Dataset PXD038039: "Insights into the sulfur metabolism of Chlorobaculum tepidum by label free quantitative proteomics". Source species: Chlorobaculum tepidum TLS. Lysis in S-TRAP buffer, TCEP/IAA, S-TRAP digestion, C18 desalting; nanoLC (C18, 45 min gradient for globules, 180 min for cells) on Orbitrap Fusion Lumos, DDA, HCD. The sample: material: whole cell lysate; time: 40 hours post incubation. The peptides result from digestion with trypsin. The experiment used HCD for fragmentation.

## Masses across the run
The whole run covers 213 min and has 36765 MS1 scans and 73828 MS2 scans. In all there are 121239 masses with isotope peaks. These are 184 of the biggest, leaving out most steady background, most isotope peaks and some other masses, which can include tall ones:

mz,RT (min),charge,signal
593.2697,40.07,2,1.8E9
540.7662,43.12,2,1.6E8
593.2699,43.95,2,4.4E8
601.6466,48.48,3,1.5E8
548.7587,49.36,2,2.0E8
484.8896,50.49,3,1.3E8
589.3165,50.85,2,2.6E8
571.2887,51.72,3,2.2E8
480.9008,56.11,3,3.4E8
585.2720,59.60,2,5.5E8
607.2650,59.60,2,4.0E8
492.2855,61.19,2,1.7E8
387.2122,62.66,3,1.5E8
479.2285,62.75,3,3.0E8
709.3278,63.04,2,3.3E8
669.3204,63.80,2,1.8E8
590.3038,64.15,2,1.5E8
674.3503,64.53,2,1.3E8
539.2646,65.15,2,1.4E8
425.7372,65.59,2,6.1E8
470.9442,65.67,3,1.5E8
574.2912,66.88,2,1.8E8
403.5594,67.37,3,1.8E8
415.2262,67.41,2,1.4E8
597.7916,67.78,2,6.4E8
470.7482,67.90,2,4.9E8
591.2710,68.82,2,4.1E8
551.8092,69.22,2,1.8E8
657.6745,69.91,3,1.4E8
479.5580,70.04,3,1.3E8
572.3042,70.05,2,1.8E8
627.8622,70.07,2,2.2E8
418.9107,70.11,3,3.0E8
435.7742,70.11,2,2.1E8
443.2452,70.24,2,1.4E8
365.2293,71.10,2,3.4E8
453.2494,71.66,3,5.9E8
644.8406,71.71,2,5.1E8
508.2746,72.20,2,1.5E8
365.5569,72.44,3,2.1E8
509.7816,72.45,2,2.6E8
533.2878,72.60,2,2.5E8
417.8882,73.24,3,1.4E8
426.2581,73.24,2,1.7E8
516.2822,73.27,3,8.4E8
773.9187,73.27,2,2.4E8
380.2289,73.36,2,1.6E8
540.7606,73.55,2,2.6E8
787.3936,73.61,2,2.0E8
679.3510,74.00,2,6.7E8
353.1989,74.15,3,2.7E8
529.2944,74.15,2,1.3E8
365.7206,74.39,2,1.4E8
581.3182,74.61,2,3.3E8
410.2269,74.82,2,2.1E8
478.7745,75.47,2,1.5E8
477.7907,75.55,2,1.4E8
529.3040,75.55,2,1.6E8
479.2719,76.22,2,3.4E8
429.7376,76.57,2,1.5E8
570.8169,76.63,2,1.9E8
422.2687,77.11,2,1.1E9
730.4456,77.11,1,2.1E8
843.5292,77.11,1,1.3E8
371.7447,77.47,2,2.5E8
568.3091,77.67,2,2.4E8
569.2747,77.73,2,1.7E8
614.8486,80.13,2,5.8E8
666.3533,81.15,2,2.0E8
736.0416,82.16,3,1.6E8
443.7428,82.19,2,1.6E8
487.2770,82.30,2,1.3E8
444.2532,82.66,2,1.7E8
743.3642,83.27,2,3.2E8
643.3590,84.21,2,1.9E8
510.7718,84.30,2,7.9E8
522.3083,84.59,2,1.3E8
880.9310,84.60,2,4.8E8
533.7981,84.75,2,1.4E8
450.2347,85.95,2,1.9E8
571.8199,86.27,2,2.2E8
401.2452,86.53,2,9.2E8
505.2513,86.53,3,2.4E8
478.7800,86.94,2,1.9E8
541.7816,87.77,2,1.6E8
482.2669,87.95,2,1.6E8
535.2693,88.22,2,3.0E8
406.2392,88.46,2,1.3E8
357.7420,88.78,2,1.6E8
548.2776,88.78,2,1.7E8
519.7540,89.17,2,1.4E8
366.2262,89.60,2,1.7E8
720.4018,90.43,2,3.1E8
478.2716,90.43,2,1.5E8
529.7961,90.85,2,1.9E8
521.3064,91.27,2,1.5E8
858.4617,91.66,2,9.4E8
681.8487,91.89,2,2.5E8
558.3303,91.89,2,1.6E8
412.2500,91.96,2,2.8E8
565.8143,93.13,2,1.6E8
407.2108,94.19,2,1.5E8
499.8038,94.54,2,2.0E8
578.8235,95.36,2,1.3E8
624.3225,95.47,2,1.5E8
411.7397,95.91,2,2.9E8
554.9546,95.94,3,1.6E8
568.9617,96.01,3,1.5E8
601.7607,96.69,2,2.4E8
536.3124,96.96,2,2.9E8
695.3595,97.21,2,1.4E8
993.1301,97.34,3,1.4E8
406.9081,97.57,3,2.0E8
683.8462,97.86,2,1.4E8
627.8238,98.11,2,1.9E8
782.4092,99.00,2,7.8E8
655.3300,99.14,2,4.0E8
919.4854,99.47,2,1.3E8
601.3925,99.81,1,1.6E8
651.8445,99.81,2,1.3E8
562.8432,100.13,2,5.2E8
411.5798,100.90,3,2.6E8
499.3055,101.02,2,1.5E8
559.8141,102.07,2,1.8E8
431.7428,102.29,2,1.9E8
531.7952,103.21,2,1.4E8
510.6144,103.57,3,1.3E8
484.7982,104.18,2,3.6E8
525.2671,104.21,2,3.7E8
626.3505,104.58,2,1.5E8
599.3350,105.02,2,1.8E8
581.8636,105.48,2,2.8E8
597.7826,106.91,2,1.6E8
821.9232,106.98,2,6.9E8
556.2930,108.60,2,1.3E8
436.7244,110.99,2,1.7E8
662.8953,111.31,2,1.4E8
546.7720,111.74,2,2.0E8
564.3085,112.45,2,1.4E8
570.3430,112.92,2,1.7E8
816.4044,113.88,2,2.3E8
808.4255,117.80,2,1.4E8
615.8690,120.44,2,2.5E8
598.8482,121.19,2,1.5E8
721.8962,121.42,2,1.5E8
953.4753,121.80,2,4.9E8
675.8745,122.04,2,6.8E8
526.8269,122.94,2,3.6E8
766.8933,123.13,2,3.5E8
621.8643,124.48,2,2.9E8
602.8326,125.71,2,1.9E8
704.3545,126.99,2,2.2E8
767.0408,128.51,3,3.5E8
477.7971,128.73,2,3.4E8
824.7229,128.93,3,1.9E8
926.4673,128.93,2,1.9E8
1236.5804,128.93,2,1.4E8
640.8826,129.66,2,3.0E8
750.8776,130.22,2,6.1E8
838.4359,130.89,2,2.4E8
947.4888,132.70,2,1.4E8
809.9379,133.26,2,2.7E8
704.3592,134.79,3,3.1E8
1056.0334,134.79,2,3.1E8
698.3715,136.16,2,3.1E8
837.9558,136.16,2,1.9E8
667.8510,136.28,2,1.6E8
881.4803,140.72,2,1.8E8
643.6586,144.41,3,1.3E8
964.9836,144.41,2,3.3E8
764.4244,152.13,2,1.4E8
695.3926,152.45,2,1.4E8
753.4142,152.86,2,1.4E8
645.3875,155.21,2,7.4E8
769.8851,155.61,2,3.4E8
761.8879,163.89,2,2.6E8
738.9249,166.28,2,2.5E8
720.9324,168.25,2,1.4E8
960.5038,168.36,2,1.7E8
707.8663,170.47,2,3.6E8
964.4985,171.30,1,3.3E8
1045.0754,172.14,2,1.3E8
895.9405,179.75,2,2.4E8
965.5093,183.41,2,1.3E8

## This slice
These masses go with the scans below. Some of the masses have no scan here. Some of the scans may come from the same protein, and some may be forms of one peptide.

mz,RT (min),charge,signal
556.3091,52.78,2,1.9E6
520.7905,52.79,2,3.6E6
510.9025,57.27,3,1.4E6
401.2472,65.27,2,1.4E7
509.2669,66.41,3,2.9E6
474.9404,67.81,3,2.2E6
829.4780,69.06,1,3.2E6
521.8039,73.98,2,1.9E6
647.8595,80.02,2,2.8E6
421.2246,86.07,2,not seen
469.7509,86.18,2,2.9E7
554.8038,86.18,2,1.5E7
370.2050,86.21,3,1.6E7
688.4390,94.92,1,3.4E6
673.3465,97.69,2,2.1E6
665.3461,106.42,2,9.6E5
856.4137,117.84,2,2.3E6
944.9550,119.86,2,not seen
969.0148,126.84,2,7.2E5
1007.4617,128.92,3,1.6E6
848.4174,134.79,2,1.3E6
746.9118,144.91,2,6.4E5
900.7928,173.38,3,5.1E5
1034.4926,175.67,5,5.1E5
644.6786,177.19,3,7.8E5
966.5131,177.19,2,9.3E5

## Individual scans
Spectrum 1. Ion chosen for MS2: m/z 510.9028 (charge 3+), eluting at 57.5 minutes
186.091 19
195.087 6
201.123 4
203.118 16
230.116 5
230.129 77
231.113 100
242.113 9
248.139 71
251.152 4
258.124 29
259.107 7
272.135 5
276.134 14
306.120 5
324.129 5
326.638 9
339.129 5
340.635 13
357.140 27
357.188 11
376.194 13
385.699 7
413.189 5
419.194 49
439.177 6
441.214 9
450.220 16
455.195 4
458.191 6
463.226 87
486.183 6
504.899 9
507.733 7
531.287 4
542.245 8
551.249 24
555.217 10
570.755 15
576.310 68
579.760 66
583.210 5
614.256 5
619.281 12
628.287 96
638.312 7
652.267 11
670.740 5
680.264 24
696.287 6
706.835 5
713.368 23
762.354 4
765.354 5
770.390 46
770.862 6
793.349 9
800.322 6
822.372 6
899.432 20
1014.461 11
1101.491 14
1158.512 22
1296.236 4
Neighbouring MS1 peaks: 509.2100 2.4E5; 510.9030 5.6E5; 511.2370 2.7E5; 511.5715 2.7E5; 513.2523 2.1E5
Labelled peaks: 195.087 -> int GH; 201.123 -> int LS; 242.113 -> int PGS; 248.139 -> a2; 251.152 -> int HL; 258.124 -> b2-H2O; 259.107 -> b2-NH3; 272.135 -> y2-NH3; 276.134 -> b2; 306.120 -> int EGH-H2O; 324.129 -> int EGH; 357.140 -> int PGSD; 357.188 -> y6++; 376.194 -> y3; 385.699 -> y7++; 419.194 -> y12+++; 441.214 -> y8-H2O++; 450.220 -> y8++; 463.226 -> y4; 486.183 -> int PGSDE; 504.899 -> p-H2O+++; 507.733 -> y9++; 542.245 -> y10-H2O++; 551.249 -> y10++; 570.755 -> y11-H2O++; 576.310 -> y5; 579.760 -> y11++; 614.256 -> b6-H2O; 619.281 -> y12-H2O++; 628.287 -> y12++; 713.368 -> y6; 770.390 -> y7; 800.322 -> b8-H2O; 899.432 -> y8; 1014.461 -> y9; 1101.491 -> y10; 1158.512 -> y11
Candidate peptides: {"QFPGSDEGHLSSNR": "almost certain"}

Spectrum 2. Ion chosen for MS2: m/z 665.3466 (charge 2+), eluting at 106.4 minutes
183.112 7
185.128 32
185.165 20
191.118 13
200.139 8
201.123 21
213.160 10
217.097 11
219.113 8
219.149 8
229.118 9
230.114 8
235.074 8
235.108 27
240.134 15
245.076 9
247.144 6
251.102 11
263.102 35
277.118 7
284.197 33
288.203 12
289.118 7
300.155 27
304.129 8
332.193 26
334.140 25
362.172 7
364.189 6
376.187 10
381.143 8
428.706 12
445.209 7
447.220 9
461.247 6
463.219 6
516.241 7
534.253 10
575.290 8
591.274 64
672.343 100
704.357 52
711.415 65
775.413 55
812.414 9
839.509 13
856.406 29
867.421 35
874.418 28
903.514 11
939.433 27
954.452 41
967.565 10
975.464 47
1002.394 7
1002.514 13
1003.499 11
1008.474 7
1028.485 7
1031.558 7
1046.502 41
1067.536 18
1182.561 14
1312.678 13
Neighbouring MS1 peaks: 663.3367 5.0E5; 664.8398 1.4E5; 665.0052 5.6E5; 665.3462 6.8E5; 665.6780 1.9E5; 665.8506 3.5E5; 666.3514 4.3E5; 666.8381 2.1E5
Labelled peaks: 284.197 -> b3; 428.706 -> y7-H2O++; 461.247 -> y4; 575.290 -> y5; 672.343 -> y6; 856.406 -> y7-H2O; 874.418 -> y7; 975.464 -> y8; 1028.485 -> y9-H2O; 1046.502 -> y9
Candidate peptides: {"GLLATW(+15.99)PNASQR": "more likely than not"}

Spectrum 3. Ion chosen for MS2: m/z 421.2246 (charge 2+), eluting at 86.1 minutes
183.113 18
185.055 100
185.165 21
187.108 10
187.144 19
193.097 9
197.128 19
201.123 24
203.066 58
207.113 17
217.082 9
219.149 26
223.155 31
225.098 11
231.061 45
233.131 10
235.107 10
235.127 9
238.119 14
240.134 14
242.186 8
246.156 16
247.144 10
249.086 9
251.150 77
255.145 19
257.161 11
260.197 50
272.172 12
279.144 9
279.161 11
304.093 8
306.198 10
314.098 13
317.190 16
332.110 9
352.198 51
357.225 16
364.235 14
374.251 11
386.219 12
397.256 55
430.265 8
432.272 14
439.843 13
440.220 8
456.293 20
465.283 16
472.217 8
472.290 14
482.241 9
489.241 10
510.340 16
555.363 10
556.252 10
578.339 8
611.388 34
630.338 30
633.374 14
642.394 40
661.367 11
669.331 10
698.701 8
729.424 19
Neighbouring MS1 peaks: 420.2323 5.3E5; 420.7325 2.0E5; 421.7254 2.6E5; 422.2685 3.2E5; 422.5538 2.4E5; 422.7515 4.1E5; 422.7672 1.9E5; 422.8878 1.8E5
Labelled peaks: 203.066 -> a2; 231.061 -> b2; 242.186 -> y2-H2O; 260.197 -> y2; 306.198 -> y5++; 314.098 -> b3-H2O; 332.110 -> b3; 352.198 -> int TIH; 364.235 -> int IHL; 397.256 -> y3; 465.283 -> int TIHL; 510.340 -> y4; 611.388 -> y5
Candidate peptides: {"DDTIHLK": "highly likely"}

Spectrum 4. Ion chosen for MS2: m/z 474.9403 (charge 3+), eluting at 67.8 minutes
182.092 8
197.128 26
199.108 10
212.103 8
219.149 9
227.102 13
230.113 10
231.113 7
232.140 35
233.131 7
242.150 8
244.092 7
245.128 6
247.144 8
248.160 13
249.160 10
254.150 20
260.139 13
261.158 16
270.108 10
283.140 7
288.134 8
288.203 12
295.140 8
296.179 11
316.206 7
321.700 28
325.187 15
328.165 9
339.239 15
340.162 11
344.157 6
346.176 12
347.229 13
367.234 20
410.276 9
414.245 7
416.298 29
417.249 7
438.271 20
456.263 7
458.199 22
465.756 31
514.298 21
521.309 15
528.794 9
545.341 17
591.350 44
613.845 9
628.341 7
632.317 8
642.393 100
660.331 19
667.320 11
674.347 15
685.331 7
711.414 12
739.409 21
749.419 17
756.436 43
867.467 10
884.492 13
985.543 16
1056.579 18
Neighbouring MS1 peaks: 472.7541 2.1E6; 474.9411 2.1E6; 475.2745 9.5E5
Labelled peaks: 197.128 -> b2; 199.108 -> int PE-CO; 212.103 -> int NP; 227.102 -> int PE; 230.113 -> int TQ; 242.150 -> int GIA; 254.150 -> b3; 321.700 -> y5++; 339.239 -> a4; 340.162 -> int QNP; 344.157 -> int TQN; 367.234 -> b4; 410.276 -> a5; 416.298 -> y3; 438.271 -> b5; 521.309 -> b6-H2O; 528.794 -> y9++; 545.341 -> y4; 613.845 -> y11++; 642.393 -> y5; 739.409 -> y6-NH3; 756.436 -> y6; 867.467 -> y7-NH3; 884.492 -> y7; 985.543 -> y8; 1056.579 -> y9
Candidate peptides: {"PVGIATQNPELRK": "almost certain"}

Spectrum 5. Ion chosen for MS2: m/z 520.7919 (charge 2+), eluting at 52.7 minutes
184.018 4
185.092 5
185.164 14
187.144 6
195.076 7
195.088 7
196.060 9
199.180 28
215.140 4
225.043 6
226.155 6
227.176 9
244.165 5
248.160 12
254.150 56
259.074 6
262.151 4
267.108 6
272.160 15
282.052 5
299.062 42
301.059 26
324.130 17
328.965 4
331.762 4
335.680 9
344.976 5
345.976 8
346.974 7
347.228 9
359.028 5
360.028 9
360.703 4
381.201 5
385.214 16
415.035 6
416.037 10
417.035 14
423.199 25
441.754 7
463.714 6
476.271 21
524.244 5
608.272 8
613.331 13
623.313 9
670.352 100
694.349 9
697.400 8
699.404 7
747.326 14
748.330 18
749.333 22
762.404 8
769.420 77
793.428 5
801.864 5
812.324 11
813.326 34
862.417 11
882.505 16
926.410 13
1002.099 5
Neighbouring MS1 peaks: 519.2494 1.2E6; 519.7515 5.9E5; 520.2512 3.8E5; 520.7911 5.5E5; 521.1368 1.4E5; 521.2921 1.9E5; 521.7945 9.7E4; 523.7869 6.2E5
Labelled peaks: 187.144 -> int TI-CO; 195.088 -> int GH; 215.140 -> int TI; 244.165 -> a3; 248.160 -> y2; 254.150 -> b3-H2O; 267.108 -> int HE; 272.160 -> b3; 324.130 -> int GHE; 335.680 -> y6++; 347.228 -> y3; 385.214 -> y7++; 423.199 -> int VGHE; 441.754 -> y8++; 476.271 -> y4; 613.331 -> y5; 670.352 -> y6; 694.349 -> b7; 769.420 -> y7; 882.505 -> y8
Candidate peptides: {"GTIVGHEVTK": "almost certain"}

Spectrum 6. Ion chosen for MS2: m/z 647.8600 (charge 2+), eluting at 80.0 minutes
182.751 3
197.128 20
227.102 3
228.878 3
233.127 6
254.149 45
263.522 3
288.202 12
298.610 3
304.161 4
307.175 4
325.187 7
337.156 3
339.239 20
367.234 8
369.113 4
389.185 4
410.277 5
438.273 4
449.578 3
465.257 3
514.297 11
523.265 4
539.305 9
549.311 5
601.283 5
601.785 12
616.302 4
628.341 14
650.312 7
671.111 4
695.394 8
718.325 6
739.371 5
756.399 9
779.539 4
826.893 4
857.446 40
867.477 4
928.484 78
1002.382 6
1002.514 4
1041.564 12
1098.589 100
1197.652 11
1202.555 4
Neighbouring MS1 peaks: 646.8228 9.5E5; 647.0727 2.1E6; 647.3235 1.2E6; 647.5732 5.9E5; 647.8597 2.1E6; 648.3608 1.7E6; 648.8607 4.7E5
Relative to scan 4, the neutral mass is about 128.09 Da lighter. Recurring here: that scan's b2, b3, b4 and b5. Shifted by that mass: that scan's y3 to 288.202 (y2 here), y5 to 514.297 (y4 here), y6 to 628.341 (y5 here), y7 to 756.399 (y6 here), y8 to 857.446 (y7 here).
Labelled peaks: 197.128 -> b2; 227.102 -> int PE; 254.149 -> b3; 288.202 -> y2; 339.239 -> a4; 367.234 -> b4; 410.277 -> a5; 438.273 -> b5; 514.297 -> y4; 628.341 -> y5; 739.371 -> y6-NH3; 756.399 -> y6; 857.446 -> y7; 928.484 -> y8; 1041.564 -> y9; 1098.589 -> y10; 1197.652 -> y11
Candidate peptides: {"PVGIATQNPELR": "almost certain"}

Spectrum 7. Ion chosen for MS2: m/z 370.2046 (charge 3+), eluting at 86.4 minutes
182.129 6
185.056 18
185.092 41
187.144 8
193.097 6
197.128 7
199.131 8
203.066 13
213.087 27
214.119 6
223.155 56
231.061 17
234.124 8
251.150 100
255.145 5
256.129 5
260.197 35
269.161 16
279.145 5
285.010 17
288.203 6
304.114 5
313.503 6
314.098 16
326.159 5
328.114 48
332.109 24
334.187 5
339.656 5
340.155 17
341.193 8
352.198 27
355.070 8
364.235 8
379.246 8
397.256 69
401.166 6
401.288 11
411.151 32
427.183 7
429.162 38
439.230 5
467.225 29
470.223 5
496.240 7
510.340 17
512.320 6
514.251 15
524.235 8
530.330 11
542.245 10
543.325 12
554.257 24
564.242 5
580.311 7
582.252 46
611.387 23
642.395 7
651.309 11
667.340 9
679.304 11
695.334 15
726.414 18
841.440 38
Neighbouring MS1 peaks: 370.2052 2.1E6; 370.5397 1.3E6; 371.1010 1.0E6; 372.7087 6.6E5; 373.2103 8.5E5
Relative to scan 3, this peptide measures about 267.16 Da heavier. The peaks in common include that scan's y2, y3, y4 and y5.
Labelled peaks: 199.131 -> y3++; 260.197 -> y2; 313.503 -> y8+++; 379.246 -> y3-H2O; 397.256 -> y3; 510.340 -> y4; 611.387 -> y5; 726.414 -> y6; 841.440 -> y7
Candidate peptides: {"GLPDDTIHLK": "almost certain"}

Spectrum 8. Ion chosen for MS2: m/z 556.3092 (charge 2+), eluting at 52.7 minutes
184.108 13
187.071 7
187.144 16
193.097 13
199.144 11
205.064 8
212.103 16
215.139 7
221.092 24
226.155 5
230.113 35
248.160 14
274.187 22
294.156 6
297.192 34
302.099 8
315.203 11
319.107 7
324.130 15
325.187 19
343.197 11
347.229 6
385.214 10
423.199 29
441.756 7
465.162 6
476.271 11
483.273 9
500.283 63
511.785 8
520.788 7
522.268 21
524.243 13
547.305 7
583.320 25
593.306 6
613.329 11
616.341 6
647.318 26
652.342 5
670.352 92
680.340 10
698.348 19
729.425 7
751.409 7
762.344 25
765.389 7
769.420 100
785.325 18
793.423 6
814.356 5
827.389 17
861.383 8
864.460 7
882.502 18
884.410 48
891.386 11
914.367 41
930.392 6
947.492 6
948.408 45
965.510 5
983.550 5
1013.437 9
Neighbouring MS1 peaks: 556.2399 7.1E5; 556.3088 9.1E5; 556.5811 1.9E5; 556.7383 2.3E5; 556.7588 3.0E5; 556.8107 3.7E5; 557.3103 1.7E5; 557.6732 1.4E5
Relative to scan 5, the neutral mass is about 71.03 Da heavier. The two peak together, so the shorter may have broken off the longer in the ion source. The peaks in common include scan 5's y3, y4, y5, y6, y7, y7++, y8 and y8++. Moved by the same mass: that scan's b3 to 343.197 (b4 here), b7 to 765.389 (b8 here).
Labelled peaks: 212.103 -> b3-H2O; 230.113 -> b3; 248.160 -> y2; 294.156 -> int VGH; 315.203 -> a4; 324.130 -> int GHE; 325.187 -> b4-H2O; 343.197 -> b4; 347.229 -> y3; 385.214 -> y7++; 423.199 -> int VGHE; 441.756 -> y8++; 476.271 -> y4; 483.273 -> y9-H2O++; 511.785 -> y10-H2O++; 520.788 -> y10++; 547.305 -> p-H2O++; 613.329 -> y5; 652.342 -> y6-H2O; 670.352 -> y6; 751.409 -> y7-H2O; 765.389 -> b8; 769.420 -> y7; 864.460 -> b9; 882.502 -> y8; 947.492 -> b10-H2O; 965.510 -> b10; 983.550 -> y9
Candidate peptides: {"AGTIVGHEVTK": "almost certain"}

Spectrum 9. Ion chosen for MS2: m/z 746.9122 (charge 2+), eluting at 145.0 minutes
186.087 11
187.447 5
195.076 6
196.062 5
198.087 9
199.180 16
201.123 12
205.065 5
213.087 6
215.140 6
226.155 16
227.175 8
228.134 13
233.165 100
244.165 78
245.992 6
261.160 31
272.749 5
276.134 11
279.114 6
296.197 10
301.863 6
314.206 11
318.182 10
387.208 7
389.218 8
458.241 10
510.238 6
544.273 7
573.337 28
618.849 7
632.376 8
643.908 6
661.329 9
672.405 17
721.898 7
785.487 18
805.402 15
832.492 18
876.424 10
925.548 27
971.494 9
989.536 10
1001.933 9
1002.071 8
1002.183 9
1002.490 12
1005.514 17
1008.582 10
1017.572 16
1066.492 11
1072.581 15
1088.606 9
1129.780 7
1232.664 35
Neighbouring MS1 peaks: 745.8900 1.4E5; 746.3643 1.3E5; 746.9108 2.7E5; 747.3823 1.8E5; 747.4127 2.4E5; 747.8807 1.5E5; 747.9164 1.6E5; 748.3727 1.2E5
Labelled peaks: 186.087 -> int GQ; 201.123 -> int SL; 226.155 -> y2-H2O; 233.165 -> a2; 244.165 -> y2; 261.160 -> b2; 276.134 -> int GAF; 318.182 -> b3; 389.218 -> int LGAF; 458.241 -> b5-H2O; 632.376 -> y6; 661.329 -> b7; 832.492 -> y8; 971.494 -> b11-H2O; 1017.572 -> y10; 1088.606 -> y11; 1232.664 -> y13
Candidate peptides: {"FIGSAGQSLGAFIPK": "almost certain"}

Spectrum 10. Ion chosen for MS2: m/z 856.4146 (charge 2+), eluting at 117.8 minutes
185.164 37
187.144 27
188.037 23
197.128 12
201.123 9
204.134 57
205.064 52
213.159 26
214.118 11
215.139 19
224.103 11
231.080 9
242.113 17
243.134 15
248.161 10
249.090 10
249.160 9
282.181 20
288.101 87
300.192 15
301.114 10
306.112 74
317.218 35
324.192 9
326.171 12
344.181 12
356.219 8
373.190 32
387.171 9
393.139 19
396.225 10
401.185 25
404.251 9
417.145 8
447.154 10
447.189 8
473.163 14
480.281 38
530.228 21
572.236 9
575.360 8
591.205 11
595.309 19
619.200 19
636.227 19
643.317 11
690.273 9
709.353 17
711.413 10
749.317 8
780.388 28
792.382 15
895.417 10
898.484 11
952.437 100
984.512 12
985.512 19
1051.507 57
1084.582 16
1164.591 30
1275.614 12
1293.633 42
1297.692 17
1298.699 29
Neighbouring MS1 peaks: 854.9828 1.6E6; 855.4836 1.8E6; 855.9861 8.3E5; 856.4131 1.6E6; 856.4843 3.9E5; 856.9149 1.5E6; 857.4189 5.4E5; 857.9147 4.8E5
Labelled peaks: 185.164 -> int LV-CO; 187.144 -> int TI-CO; 197.128 -> int TI-H2O; 204.134 -> y2; 205.064 -> b2; 213.159 -> int LV; 215.139 -> int TI; 231.080 -> int M(+15.99)T-H2O; 242.113 -> b3-CH4SO; 243.134 -> int IE; 249.090 -> int M(+15.99)T; 288.101 -> b3-H2O; 300.192 -> y3-NH3; 301.114 -> int DAN; 306.112 -> b3; 317.218 -> y3; 326.171 -> int TIE-H2O; 344.181 -> int TIE; 356.219 -> int IEL; 393.139 -> int NDY; 401.185 -> b4-H2O; 480.281 -> y4; 530.228 -> b5-H2O; 595.309 -> y5; 643.317 -> b6-H2O; 709.353 -> y6; 780.388 -> y7; 895.417 -> y8; 952.437 -> y9; 1051.507 -> y10; 1164.591 -> y11; 1275.614 -> y12-H2O; 1293.633 -> y12
Candidate peptides: {"GM(+15.99)TIELVGDANDYIGK": "almost certain"}

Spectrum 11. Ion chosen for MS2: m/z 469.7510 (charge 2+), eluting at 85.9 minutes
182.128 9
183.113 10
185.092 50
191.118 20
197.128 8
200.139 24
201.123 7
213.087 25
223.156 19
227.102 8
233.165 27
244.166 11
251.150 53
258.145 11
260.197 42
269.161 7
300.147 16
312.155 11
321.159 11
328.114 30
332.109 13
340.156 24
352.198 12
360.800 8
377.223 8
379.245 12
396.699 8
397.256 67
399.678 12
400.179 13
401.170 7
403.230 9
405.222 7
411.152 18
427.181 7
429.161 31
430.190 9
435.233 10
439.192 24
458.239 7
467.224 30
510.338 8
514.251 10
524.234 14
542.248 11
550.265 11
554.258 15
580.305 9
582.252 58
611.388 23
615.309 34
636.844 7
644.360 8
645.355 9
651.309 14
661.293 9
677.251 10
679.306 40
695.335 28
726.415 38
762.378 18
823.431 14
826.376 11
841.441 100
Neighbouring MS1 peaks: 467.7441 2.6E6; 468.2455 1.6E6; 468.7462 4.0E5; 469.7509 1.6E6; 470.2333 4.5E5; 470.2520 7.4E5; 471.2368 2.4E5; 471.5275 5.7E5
Against scan 3, the neutral mass is about 97.05 Da heavier. Shared peaks include that scan's y2, y3, y4 and y5. Shifted by that mass: that scan's b2 to 328.114 (b3 here), b3 to 429.161 (b4 here).
Labelled peaks: 185.092 -> a2; 213.087 -> b2; 223.156 -> int IH-CO; 251.150 -> int IH; 260.197 -> y2; 328.114 -> b3; 332.109 -> int DDT; 340.156 -> b6++; 352.198 -> int TIH; 379.245 -> y3-H2O; 396.699 -> b7++; 397.256 -> y3; 411.152 -> b4-H2O; 429.161 -> b4; 467.224 -> int DTIH; 510.338 -> y4; 514.251 -> a5; 524.234 -> b5-H2O; 542.248 -> b5; 611.388 -> y5; 651.309 -> a6; 661.293 -> b6-H2O; 679.306 -> b6; 726.415 -> y6; 823.431 -> y7-H2O; 841.441 -> y7
Candidate peptides: {"PDDTIHLK": "almost certain"}

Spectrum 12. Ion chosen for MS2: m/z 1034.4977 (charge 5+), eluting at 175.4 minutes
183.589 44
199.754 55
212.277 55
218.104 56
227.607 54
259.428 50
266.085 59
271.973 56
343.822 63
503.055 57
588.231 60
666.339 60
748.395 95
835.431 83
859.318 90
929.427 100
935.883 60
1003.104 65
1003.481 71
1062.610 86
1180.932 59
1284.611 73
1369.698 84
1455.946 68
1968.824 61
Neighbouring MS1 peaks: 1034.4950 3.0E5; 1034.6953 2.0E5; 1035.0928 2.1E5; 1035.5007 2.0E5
Labelled peaks: no assignments
Candidate peptides: unknown

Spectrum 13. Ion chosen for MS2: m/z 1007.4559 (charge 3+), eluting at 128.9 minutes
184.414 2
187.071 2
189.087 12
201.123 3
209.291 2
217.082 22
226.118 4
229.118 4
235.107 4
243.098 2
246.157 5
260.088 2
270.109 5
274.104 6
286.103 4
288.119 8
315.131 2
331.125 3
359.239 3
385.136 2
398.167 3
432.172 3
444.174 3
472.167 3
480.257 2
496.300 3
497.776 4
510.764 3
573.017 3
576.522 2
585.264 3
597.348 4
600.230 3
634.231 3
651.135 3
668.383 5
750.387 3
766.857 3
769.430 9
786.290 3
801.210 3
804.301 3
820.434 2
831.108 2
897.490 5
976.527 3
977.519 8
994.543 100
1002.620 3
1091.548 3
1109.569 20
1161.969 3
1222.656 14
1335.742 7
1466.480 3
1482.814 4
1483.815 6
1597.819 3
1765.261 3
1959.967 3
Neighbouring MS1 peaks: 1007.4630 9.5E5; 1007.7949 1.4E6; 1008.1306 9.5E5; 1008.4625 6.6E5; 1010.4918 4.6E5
Labelled peaks: 187.071 -> int GE; 189.087 -> a2; 201.123 -> int LD-CO; 217.082 -> b2; 226.118 -> int PQ; 229.118 -> int LD; 246.157 -> y2; 260.088 -> int SDG; 270.109 -> b3-H2O; 274.104 -> int ASD; 288.119 -> b3; 315.131 -> int GAGE; 331.125 -> int ASDG; 359.239 -> y3; 472.167 -> b5-H2O; 496.300 -> y4; 497.776 -> y9++; 597.348 -> y5; 600.230 -> b7-H2O; 668.383 -> y6; 769.430 -> y7; 786.290 -> b9-H2O; 804.301 -> b9; 897.490 -> y8; 976.527 -> y9-H2O; 977.519 -> y9-NH3; 994.543 -> y9; 1091.548 -> y10-H2O; 1109.569 -> y10; 1222.656 -> y11; 1335.742 -> y12; 1482.814 -> y13; 1483.815 -> y13 isotope; 1597.819 -> y14
Candidate peptides: {"SEASDGAGETSDASSADFLLDPQTATHLAR": "highly likely"}

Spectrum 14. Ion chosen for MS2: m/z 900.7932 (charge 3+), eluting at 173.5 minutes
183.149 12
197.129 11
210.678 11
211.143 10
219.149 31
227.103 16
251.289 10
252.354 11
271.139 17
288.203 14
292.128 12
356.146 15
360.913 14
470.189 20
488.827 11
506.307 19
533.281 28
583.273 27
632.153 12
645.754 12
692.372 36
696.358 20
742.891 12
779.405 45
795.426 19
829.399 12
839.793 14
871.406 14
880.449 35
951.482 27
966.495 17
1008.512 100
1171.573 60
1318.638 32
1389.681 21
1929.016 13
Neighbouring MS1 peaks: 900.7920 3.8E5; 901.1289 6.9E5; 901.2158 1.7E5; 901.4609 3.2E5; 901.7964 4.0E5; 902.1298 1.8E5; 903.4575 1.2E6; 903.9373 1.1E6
Labelled peaks: 197.129 -> int VP; 219.149 -> a2; 227.103 -> int PE; 271.139 -> int VGN; 288.203 -> y2; 292.128 -> int YGA; 356.146 -> int PEE; 470.189 -> int PEEN; 506.307 -> y4; 583.273 -> int PEENI; 692.372 -> y6; 696.358 -> int PEENII; 779.405 -> y7; 829.399 -> b7; 880.449 -> y8; 951.482 -> y9; 1008.512 -> y10; 1171.573 -> y11; 1318.638 -> y12; 1389.681 -> y13
Candidate peptides: {"FVPEENIIVGNVAFYGATSGEAFIR": "highly likely"}

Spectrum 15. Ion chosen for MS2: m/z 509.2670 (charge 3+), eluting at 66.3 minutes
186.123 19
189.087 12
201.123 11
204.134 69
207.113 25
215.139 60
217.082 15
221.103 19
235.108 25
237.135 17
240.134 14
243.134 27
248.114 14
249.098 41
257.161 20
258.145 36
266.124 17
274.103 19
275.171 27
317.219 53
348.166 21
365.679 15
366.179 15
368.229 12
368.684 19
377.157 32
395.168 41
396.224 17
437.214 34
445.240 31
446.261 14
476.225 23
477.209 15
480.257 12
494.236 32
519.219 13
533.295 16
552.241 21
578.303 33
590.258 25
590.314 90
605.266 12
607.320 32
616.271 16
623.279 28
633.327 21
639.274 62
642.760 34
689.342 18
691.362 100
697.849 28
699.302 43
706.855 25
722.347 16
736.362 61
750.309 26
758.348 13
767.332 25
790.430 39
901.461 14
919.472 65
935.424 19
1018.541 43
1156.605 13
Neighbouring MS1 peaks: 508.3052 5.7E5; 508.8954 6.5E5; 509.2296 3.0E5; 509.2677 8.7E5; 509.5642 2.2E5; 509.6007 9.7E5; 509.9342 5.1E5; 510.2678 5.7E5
Labelled peaks: 186.123 -> y2-H2O; 189.087 -> int SE-CO; 201.123 -> int VT; 204.134 -> y2; 215.139 -> a2; 217.082 -> int SE; 237.135 -> int HV; 243.134 -> b2; 258.145 -> y5-H2O++; 266.124 -> int QH; 274.103 -> int GSE; 317.219 -> y3; 348.166 -> int HVE-H2O; 366.179 -> int HVE; 368.684 -> b6++; 377.157 -> int EQH-H2O; 395.168 -> int EQH; 446.261 -> y4; 494.236 -> int EQHV; 533.295 -> y5; 578.303 -> y11++; 590.314 -> y6; 607.320 -> b5; 633.327 -> y12-H2O++; 691.362 -> y7; 697.849 -> y13-H2O++; 706.855 -> y13++; 736.362 -> b6; 790.430 -> y8; 901.461 -> y9-H2O; 919.472 -> y9; 1018.541 -> y10
Candidate peptides: {"IEQHVEVTGSELGK": "almost certain"}

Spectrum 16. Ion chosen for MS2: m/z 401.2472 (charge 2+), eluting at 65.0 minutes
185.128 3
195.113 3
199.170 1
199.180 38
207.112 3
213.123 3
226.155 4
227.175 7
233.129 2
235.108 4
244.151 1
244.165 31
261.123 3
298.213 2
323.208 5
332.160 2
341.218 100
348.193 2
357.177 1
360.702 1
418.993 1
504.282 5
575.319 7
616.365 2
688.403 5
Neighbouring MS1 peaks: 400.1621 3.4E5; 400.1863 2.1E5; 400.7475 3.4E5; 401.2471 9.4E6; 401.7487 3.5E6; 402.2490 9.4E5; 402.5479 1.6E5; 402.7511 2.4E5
Labelled peaks: 185.128 -> int IA; 195.113 -> int PP; 199.180 -> a2; 207.112 -> int AY-CO; 226.155 -> y2-H2O; 227.175 -> b2; 233.129 -> int YP-CO; 235.108 -> int AY; 244.165 -> y2; 261.123 -> int YP; 298.213 -> b3; 323.208 -> y3-H2O; 332.160 -> int AYP; 341.218 -> y3; 348.193 -> int IAY; 504.282 -> y4; 575.319 -> y5; 688.403 -> y6
Candidate peptides: {"IIAYPPK": "almost certain"}

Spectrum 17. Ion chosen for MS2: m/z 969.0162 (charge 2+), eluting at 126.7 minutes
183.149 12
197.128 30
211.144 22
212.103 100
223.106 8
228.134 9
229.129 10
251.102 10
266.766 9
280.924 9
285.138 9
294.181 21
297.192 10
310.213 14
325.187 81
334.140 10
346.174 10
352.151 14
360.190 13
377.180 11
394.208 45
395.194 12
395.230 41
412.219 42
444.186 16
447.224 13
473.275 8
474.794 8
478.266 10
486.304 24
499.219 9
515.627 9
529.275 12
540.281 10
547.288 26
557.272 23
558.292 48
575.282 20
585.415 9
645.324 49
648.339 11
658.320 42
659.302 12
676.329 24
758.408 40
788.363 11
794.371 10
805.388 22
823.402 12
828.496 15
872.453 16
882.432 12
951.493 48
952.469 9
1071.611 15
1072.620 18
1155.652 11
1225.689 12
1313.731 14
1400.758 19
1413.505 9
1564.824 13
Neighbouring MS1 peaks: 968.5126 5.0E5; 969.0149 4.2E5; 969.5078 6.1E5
Labelled peaks: no assignments
Candidate peptides: no peptide assigned
Several fragments fit a peptide of similar m/z: IPVYSSAM(+15.99)GSVTLQPTLR, 2+, precursor 968.51. Ions: 211.144 -> b2; 310.213 -> b3; 473.275 -> b4; 486.304 -> y4; 828.496 -> y7; 1071.611 -> y10

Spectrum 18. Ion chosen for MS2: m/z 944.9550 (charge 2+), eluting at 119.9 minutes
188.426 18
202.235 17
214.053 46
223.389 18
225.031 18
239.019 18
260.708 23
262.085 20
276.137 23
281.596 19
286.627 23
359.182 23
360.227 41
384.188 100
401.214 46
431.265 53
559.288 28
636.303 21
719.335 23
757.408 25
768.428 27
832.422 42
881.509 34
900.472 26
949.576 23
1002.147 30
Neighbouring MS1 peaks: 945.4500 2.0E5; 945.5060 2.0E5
Labelled peaks: no assignments
Candidate peptides: not identified

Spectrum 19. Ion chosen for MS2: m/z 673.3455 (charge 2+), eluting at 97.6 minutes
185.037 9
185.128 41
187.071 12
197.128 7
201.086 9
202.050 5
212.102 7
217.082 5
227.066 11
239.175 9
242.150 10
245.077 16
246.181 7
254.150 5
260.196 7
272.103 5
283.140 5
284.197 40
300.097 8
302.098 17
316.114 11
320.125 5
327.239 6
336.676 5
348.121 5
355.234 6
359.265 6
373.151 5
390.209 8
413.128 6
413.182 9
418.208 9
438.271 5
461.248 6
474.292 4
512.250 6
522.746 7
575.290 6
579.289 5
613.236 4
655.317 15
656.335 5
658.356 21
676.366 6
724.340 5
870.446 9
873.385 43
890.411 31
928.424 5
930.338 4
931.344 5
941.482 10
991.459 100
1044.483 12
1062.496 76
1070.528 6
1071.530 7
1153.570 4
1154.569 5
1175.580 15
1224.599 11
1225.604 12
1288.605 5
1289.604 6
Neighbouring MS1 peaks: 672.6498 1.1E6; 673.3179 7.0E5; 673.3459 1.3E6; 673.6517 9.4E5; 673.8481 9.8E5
Labelled peaks: 185.128 -> int LA; 212.102 -> int PN; 283.140 -> int PNA; 284.197 -> b3; 320.125 -> int TW(+31.99); 327.239 -> a4; 336.676 -> y6++; 355.234 -> b4; 390.209 -> y3; 438.271 -> b5-H2O; 461.248 -> y4; 522.746 -> y9-H2O++; 575.290 -> y5; 579.289 -> y10-H2O++; 655.317 -> y6-NH3; 656.335 -> b6-H2O; 873.385 -> y7-NH3; 890.411 -> y7; 991.459 -> y8; 1044.483 -> y9-H2O; 1062.496 -> y9; 1153.570 -> b11-H2O; 1154.569 -> b11-H2O isotope; 1175.580 -> y10
Candidate peptides: {"GLLATW(+31.99)PNASQR": "highly likely"}

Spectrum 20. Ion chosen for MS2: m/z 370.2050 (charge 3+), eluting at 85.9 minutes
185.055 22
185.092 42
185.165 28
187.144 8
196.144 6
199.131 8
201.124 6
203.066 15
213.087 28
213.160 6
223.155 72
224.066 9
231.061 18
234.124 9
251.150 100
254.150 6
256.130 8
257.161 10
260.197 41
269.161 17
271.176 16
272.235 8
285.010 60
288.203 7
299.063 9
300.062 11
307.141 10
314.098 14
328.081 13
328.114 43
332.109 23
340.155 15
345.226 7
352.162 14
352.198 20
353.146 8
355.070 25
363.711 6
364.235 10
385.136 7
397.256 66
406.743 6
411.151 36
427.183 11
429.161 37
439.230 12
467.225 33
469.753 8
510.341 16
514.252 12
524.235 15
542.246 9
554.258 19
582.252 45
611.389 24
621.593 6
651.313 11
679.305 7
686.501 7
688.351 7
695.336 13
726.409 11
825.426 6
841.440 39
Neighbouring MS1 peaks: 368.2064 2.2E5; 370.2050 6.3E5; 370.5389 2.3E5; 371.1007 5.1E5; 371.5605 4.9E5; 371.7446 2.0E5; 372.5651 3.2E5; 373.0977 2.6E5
Same precursor as scan 7. The peaks in common include that scan's y2, y3, y3++, y4, y5, y6 and y7.
Labelled peaks: 199.131 -> y3++; 260.197 -> y2; 363.711 -> y6++; 397.256 -> y3; 469.753 -> y8++; 510.341 -> y4; 611.389 -> y5; 726.409 -> y6; 841.440 -> y7
Candidate peptides: {"GLPDDTIHLK": "almost certain"}

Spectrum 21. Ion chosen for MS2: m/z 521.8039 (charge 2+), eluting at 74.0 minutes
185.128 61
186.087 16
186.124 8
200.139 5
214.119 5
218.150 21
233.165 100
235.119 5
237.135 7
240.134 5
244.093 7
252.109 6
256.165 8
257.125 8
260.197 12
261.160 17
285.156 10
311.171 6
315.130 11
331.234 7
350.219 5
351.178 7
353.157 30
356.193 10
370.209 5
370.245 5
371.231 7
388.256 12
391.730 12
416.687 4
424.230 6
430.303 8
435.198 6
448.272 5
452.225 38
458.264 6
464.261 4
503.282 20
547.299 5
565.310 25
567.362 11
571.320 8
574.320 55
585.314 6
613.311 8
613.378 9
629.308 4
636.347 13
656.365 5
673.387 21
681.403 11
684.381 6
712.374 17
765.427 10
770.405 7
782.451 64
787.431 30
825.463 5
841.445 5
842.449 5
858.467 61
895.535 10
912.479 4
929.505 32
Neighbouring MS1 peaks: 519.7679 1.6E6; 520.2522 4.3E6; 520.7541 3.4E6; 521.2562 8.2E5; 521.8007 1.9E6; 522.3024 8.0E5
Labelled peaks: 200.139 -> y2-H2O; 218.150 -> y2; 233.165 -> a2; 261.160 -> b2; 331.234 -> y3; 350.219 -> int HVI; 351.178 -> int NHV; 353.157 -> int TNH; 391.730 -> y7++; 430.303 -> y4; 448.272 -> y8++; 452.225 -> int TNHV; 464.261 -> int NHVI; 567.362 -> y5; 585.314 -> a5; 613.311 -> b5; 681.403 -> y6; 684.381 -> a6; 712.374 -> b6; 765.427 -> y7-NH3; 782.451 -> y7; 825.463 -> b7; 895.535 -> y8
Candidate peptides: {"FITNHVIAK": "almost certain"}
Probably co-isolated: IAANVADQLK, 2+, precursor 521.80. Ions: 185.128 -> b2; 256.165 -> b3; 260.197 -> y2; 370.209 -> b4; 388.256 -> y3; 503.282 -> y4; 574.320 -> y5; 673.387 -> y6; 787.431 -> y7; 858.467 -> y8; 929.505 -> y9

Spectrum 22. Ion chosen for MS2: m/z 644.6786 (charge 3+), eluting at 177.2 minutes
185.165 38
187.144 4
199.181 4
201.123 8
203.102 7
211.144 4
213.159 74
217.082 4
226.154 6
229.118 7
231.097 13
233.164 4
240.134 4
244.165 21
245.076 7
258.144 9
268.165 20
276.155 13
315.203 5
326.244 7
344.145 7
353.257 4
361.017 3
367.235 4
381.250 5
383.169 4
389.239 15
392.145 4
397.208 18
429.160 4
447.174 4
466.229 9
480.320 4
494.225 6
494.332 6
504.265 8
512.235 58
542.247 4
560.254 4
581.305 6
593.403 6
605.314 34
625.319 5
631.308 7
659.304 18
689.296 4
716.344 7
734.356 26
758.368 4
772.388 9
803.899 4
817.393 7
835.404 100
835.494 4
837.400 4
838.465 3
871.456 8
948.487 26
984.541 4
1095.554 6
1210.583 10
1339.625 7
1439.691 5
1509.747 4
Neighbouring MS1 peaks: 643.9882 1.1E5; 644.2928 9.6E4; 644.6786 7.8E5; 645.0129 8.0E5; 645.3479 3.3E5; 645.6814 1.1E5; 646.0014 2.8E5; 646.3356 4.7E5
Labelled peaks: 185.165 -> a2; 201.123 -> int VE-CO; 203.102 -> int TE-CO; 211.144 -> int IP; 213.159 -> b2; 217.082 -> int TD; 229.118 -> int VE; 231.097 -> int TE; 245.076 -> int ED; 258.144 -> y2-H2O; 268.165 -> int PAV; 276.155 -> y2; 326.244 -> b3; 344.145 -> int VED; 381.250 -> int IPAV; 389.239 -> y3; 392.145 -> int EDF; 397.208 -> int PAVE; 447.174 -> int TETD; 494.332 -> b5; 504.265 -> y4; 512.235 -> int PAVED; 593.403 -> b6; 605.314 -> y5; 659.304 -> int PAVEDF; 716.344 -> y6-H2O; 734.356 -> y6; 803.899 -> y14++; 817.393 -> y7-H2O; 835.404 -> y7; 948.487 -> y8; 984.541 -> b9; 1095.554 -> y9; 1210.583 -> y10; 1339.625 -> y11
Candidate peptides: {"VLIPAVEDFITETDLEK": "almost certain"}

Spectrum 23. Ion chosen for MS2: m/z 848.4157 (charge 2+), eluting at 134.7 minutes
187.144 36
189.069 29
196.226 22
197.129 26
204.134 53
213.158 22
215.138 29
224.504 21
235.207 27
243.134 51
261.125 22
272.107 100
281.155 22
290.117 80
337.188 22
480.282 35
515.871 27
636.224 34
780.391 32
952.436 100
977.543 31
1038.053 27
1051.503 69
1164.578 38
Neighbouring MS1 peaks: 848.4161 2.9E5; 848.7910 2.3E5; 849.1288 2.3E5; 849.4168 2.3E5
Relative to scan 10, the neutral mass is about 16.00 Da lighter. Recurring here: that scan's y2, y4, y7, y9, y10 and y11. Moved by the same mass: that scan's b2 to 189.069, b3 to 290.117.
Labelled peaks: 187.144 -> int TI-CO; 189.069 -> b2; 197.129 -> int TI-H2O; 204.134 -> y2; 213.158 -> int LV; 215.138 -> int TI; 243.134 -> int IE; 272.107 -> b3-H2O; 290.117 -> b3; 480.282 -> y4; 780.391 -> y7; 952.436 -> y9; 1051.503 -> y10; 1164.578 -> y11
Candidate peptides: {"GMTIELVGDANDYIGK": "almost certain"}

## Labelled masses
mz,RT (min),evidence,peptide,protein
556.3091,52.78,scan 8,AGTIVGHEVTK,gltB
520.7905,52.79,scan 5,GTIVGHEVTK,gltB
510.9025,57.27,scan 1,QFPGSDEGHLSSNR,rnc
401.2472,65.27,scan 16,IIAYPPK,gltB
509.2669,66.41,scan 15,IEQHVEVTGSELGK,gltB
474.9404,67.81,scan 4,PVGIATQNPELRK,gltB
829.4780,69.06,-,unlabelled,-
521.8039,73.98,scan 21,FITNHVIAK,rnc
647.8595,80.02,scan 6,PVGIATQNPELR,gltB
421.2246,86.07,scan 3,DDTIHLK,gltB
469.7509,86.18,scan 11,PDDTIHLK,gltB
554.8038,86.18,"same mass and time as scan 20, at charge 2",GLPDDTIHLK,gltB
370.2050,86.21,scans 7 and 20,GLPDDTIHLK,gltB
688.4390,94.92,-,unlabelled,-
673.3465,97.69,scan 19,GLLATW(+31.99)PNASQR,gltB
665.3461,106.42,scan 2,GLLATW(+15.99)PNASQR (uncertain),"gltB, if the peptide is right"
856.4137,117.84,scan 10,GM(+15.99)TIELVGDANDYIGK,gltB
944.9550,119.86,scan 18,unlabelled,-
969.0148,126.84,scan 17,unlabelled,-
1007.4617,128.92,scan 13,SEASDGAGETSDASSADFLLDPQTATHLAR,rnc
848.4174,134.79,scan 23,GMTIELVGDANDYIGK,gltB
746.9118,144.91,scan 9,FIGSAGQSLGAFIPK,gltB
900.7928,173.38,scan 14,FVPEENIIVGNVAFYGATSGEAFIR,gltB
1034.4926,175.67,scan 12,unlabelled,-
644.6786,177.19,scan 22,VLIPAVEDFITETDLEK,rimM
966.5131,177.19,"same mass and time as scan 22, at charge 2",VLIPAVEDFITETDLEK,rimM

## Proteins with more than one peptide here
- Scans 1, 13 and 21: 3 peptides of Ribonuclease 3 (rnc, Q8KAN7). These scans cover residues 8-37, 93-106 and 169-177 of its 272 residues.
- Scans 3, 4, 5, 6, 7, 8, 9, 10, 11, 14, 15, 16, 19, 20 and 23: 13 peptides of Glutamate synthase [NADPH] large chain (gltB, Q8KFC6). These scans cover residues 1149-1161, 1280-1290, 1296-1336, 1343-1349, 1353-1377 and 1466-1491 of its 1538 residues. Scan 2 may belong here too.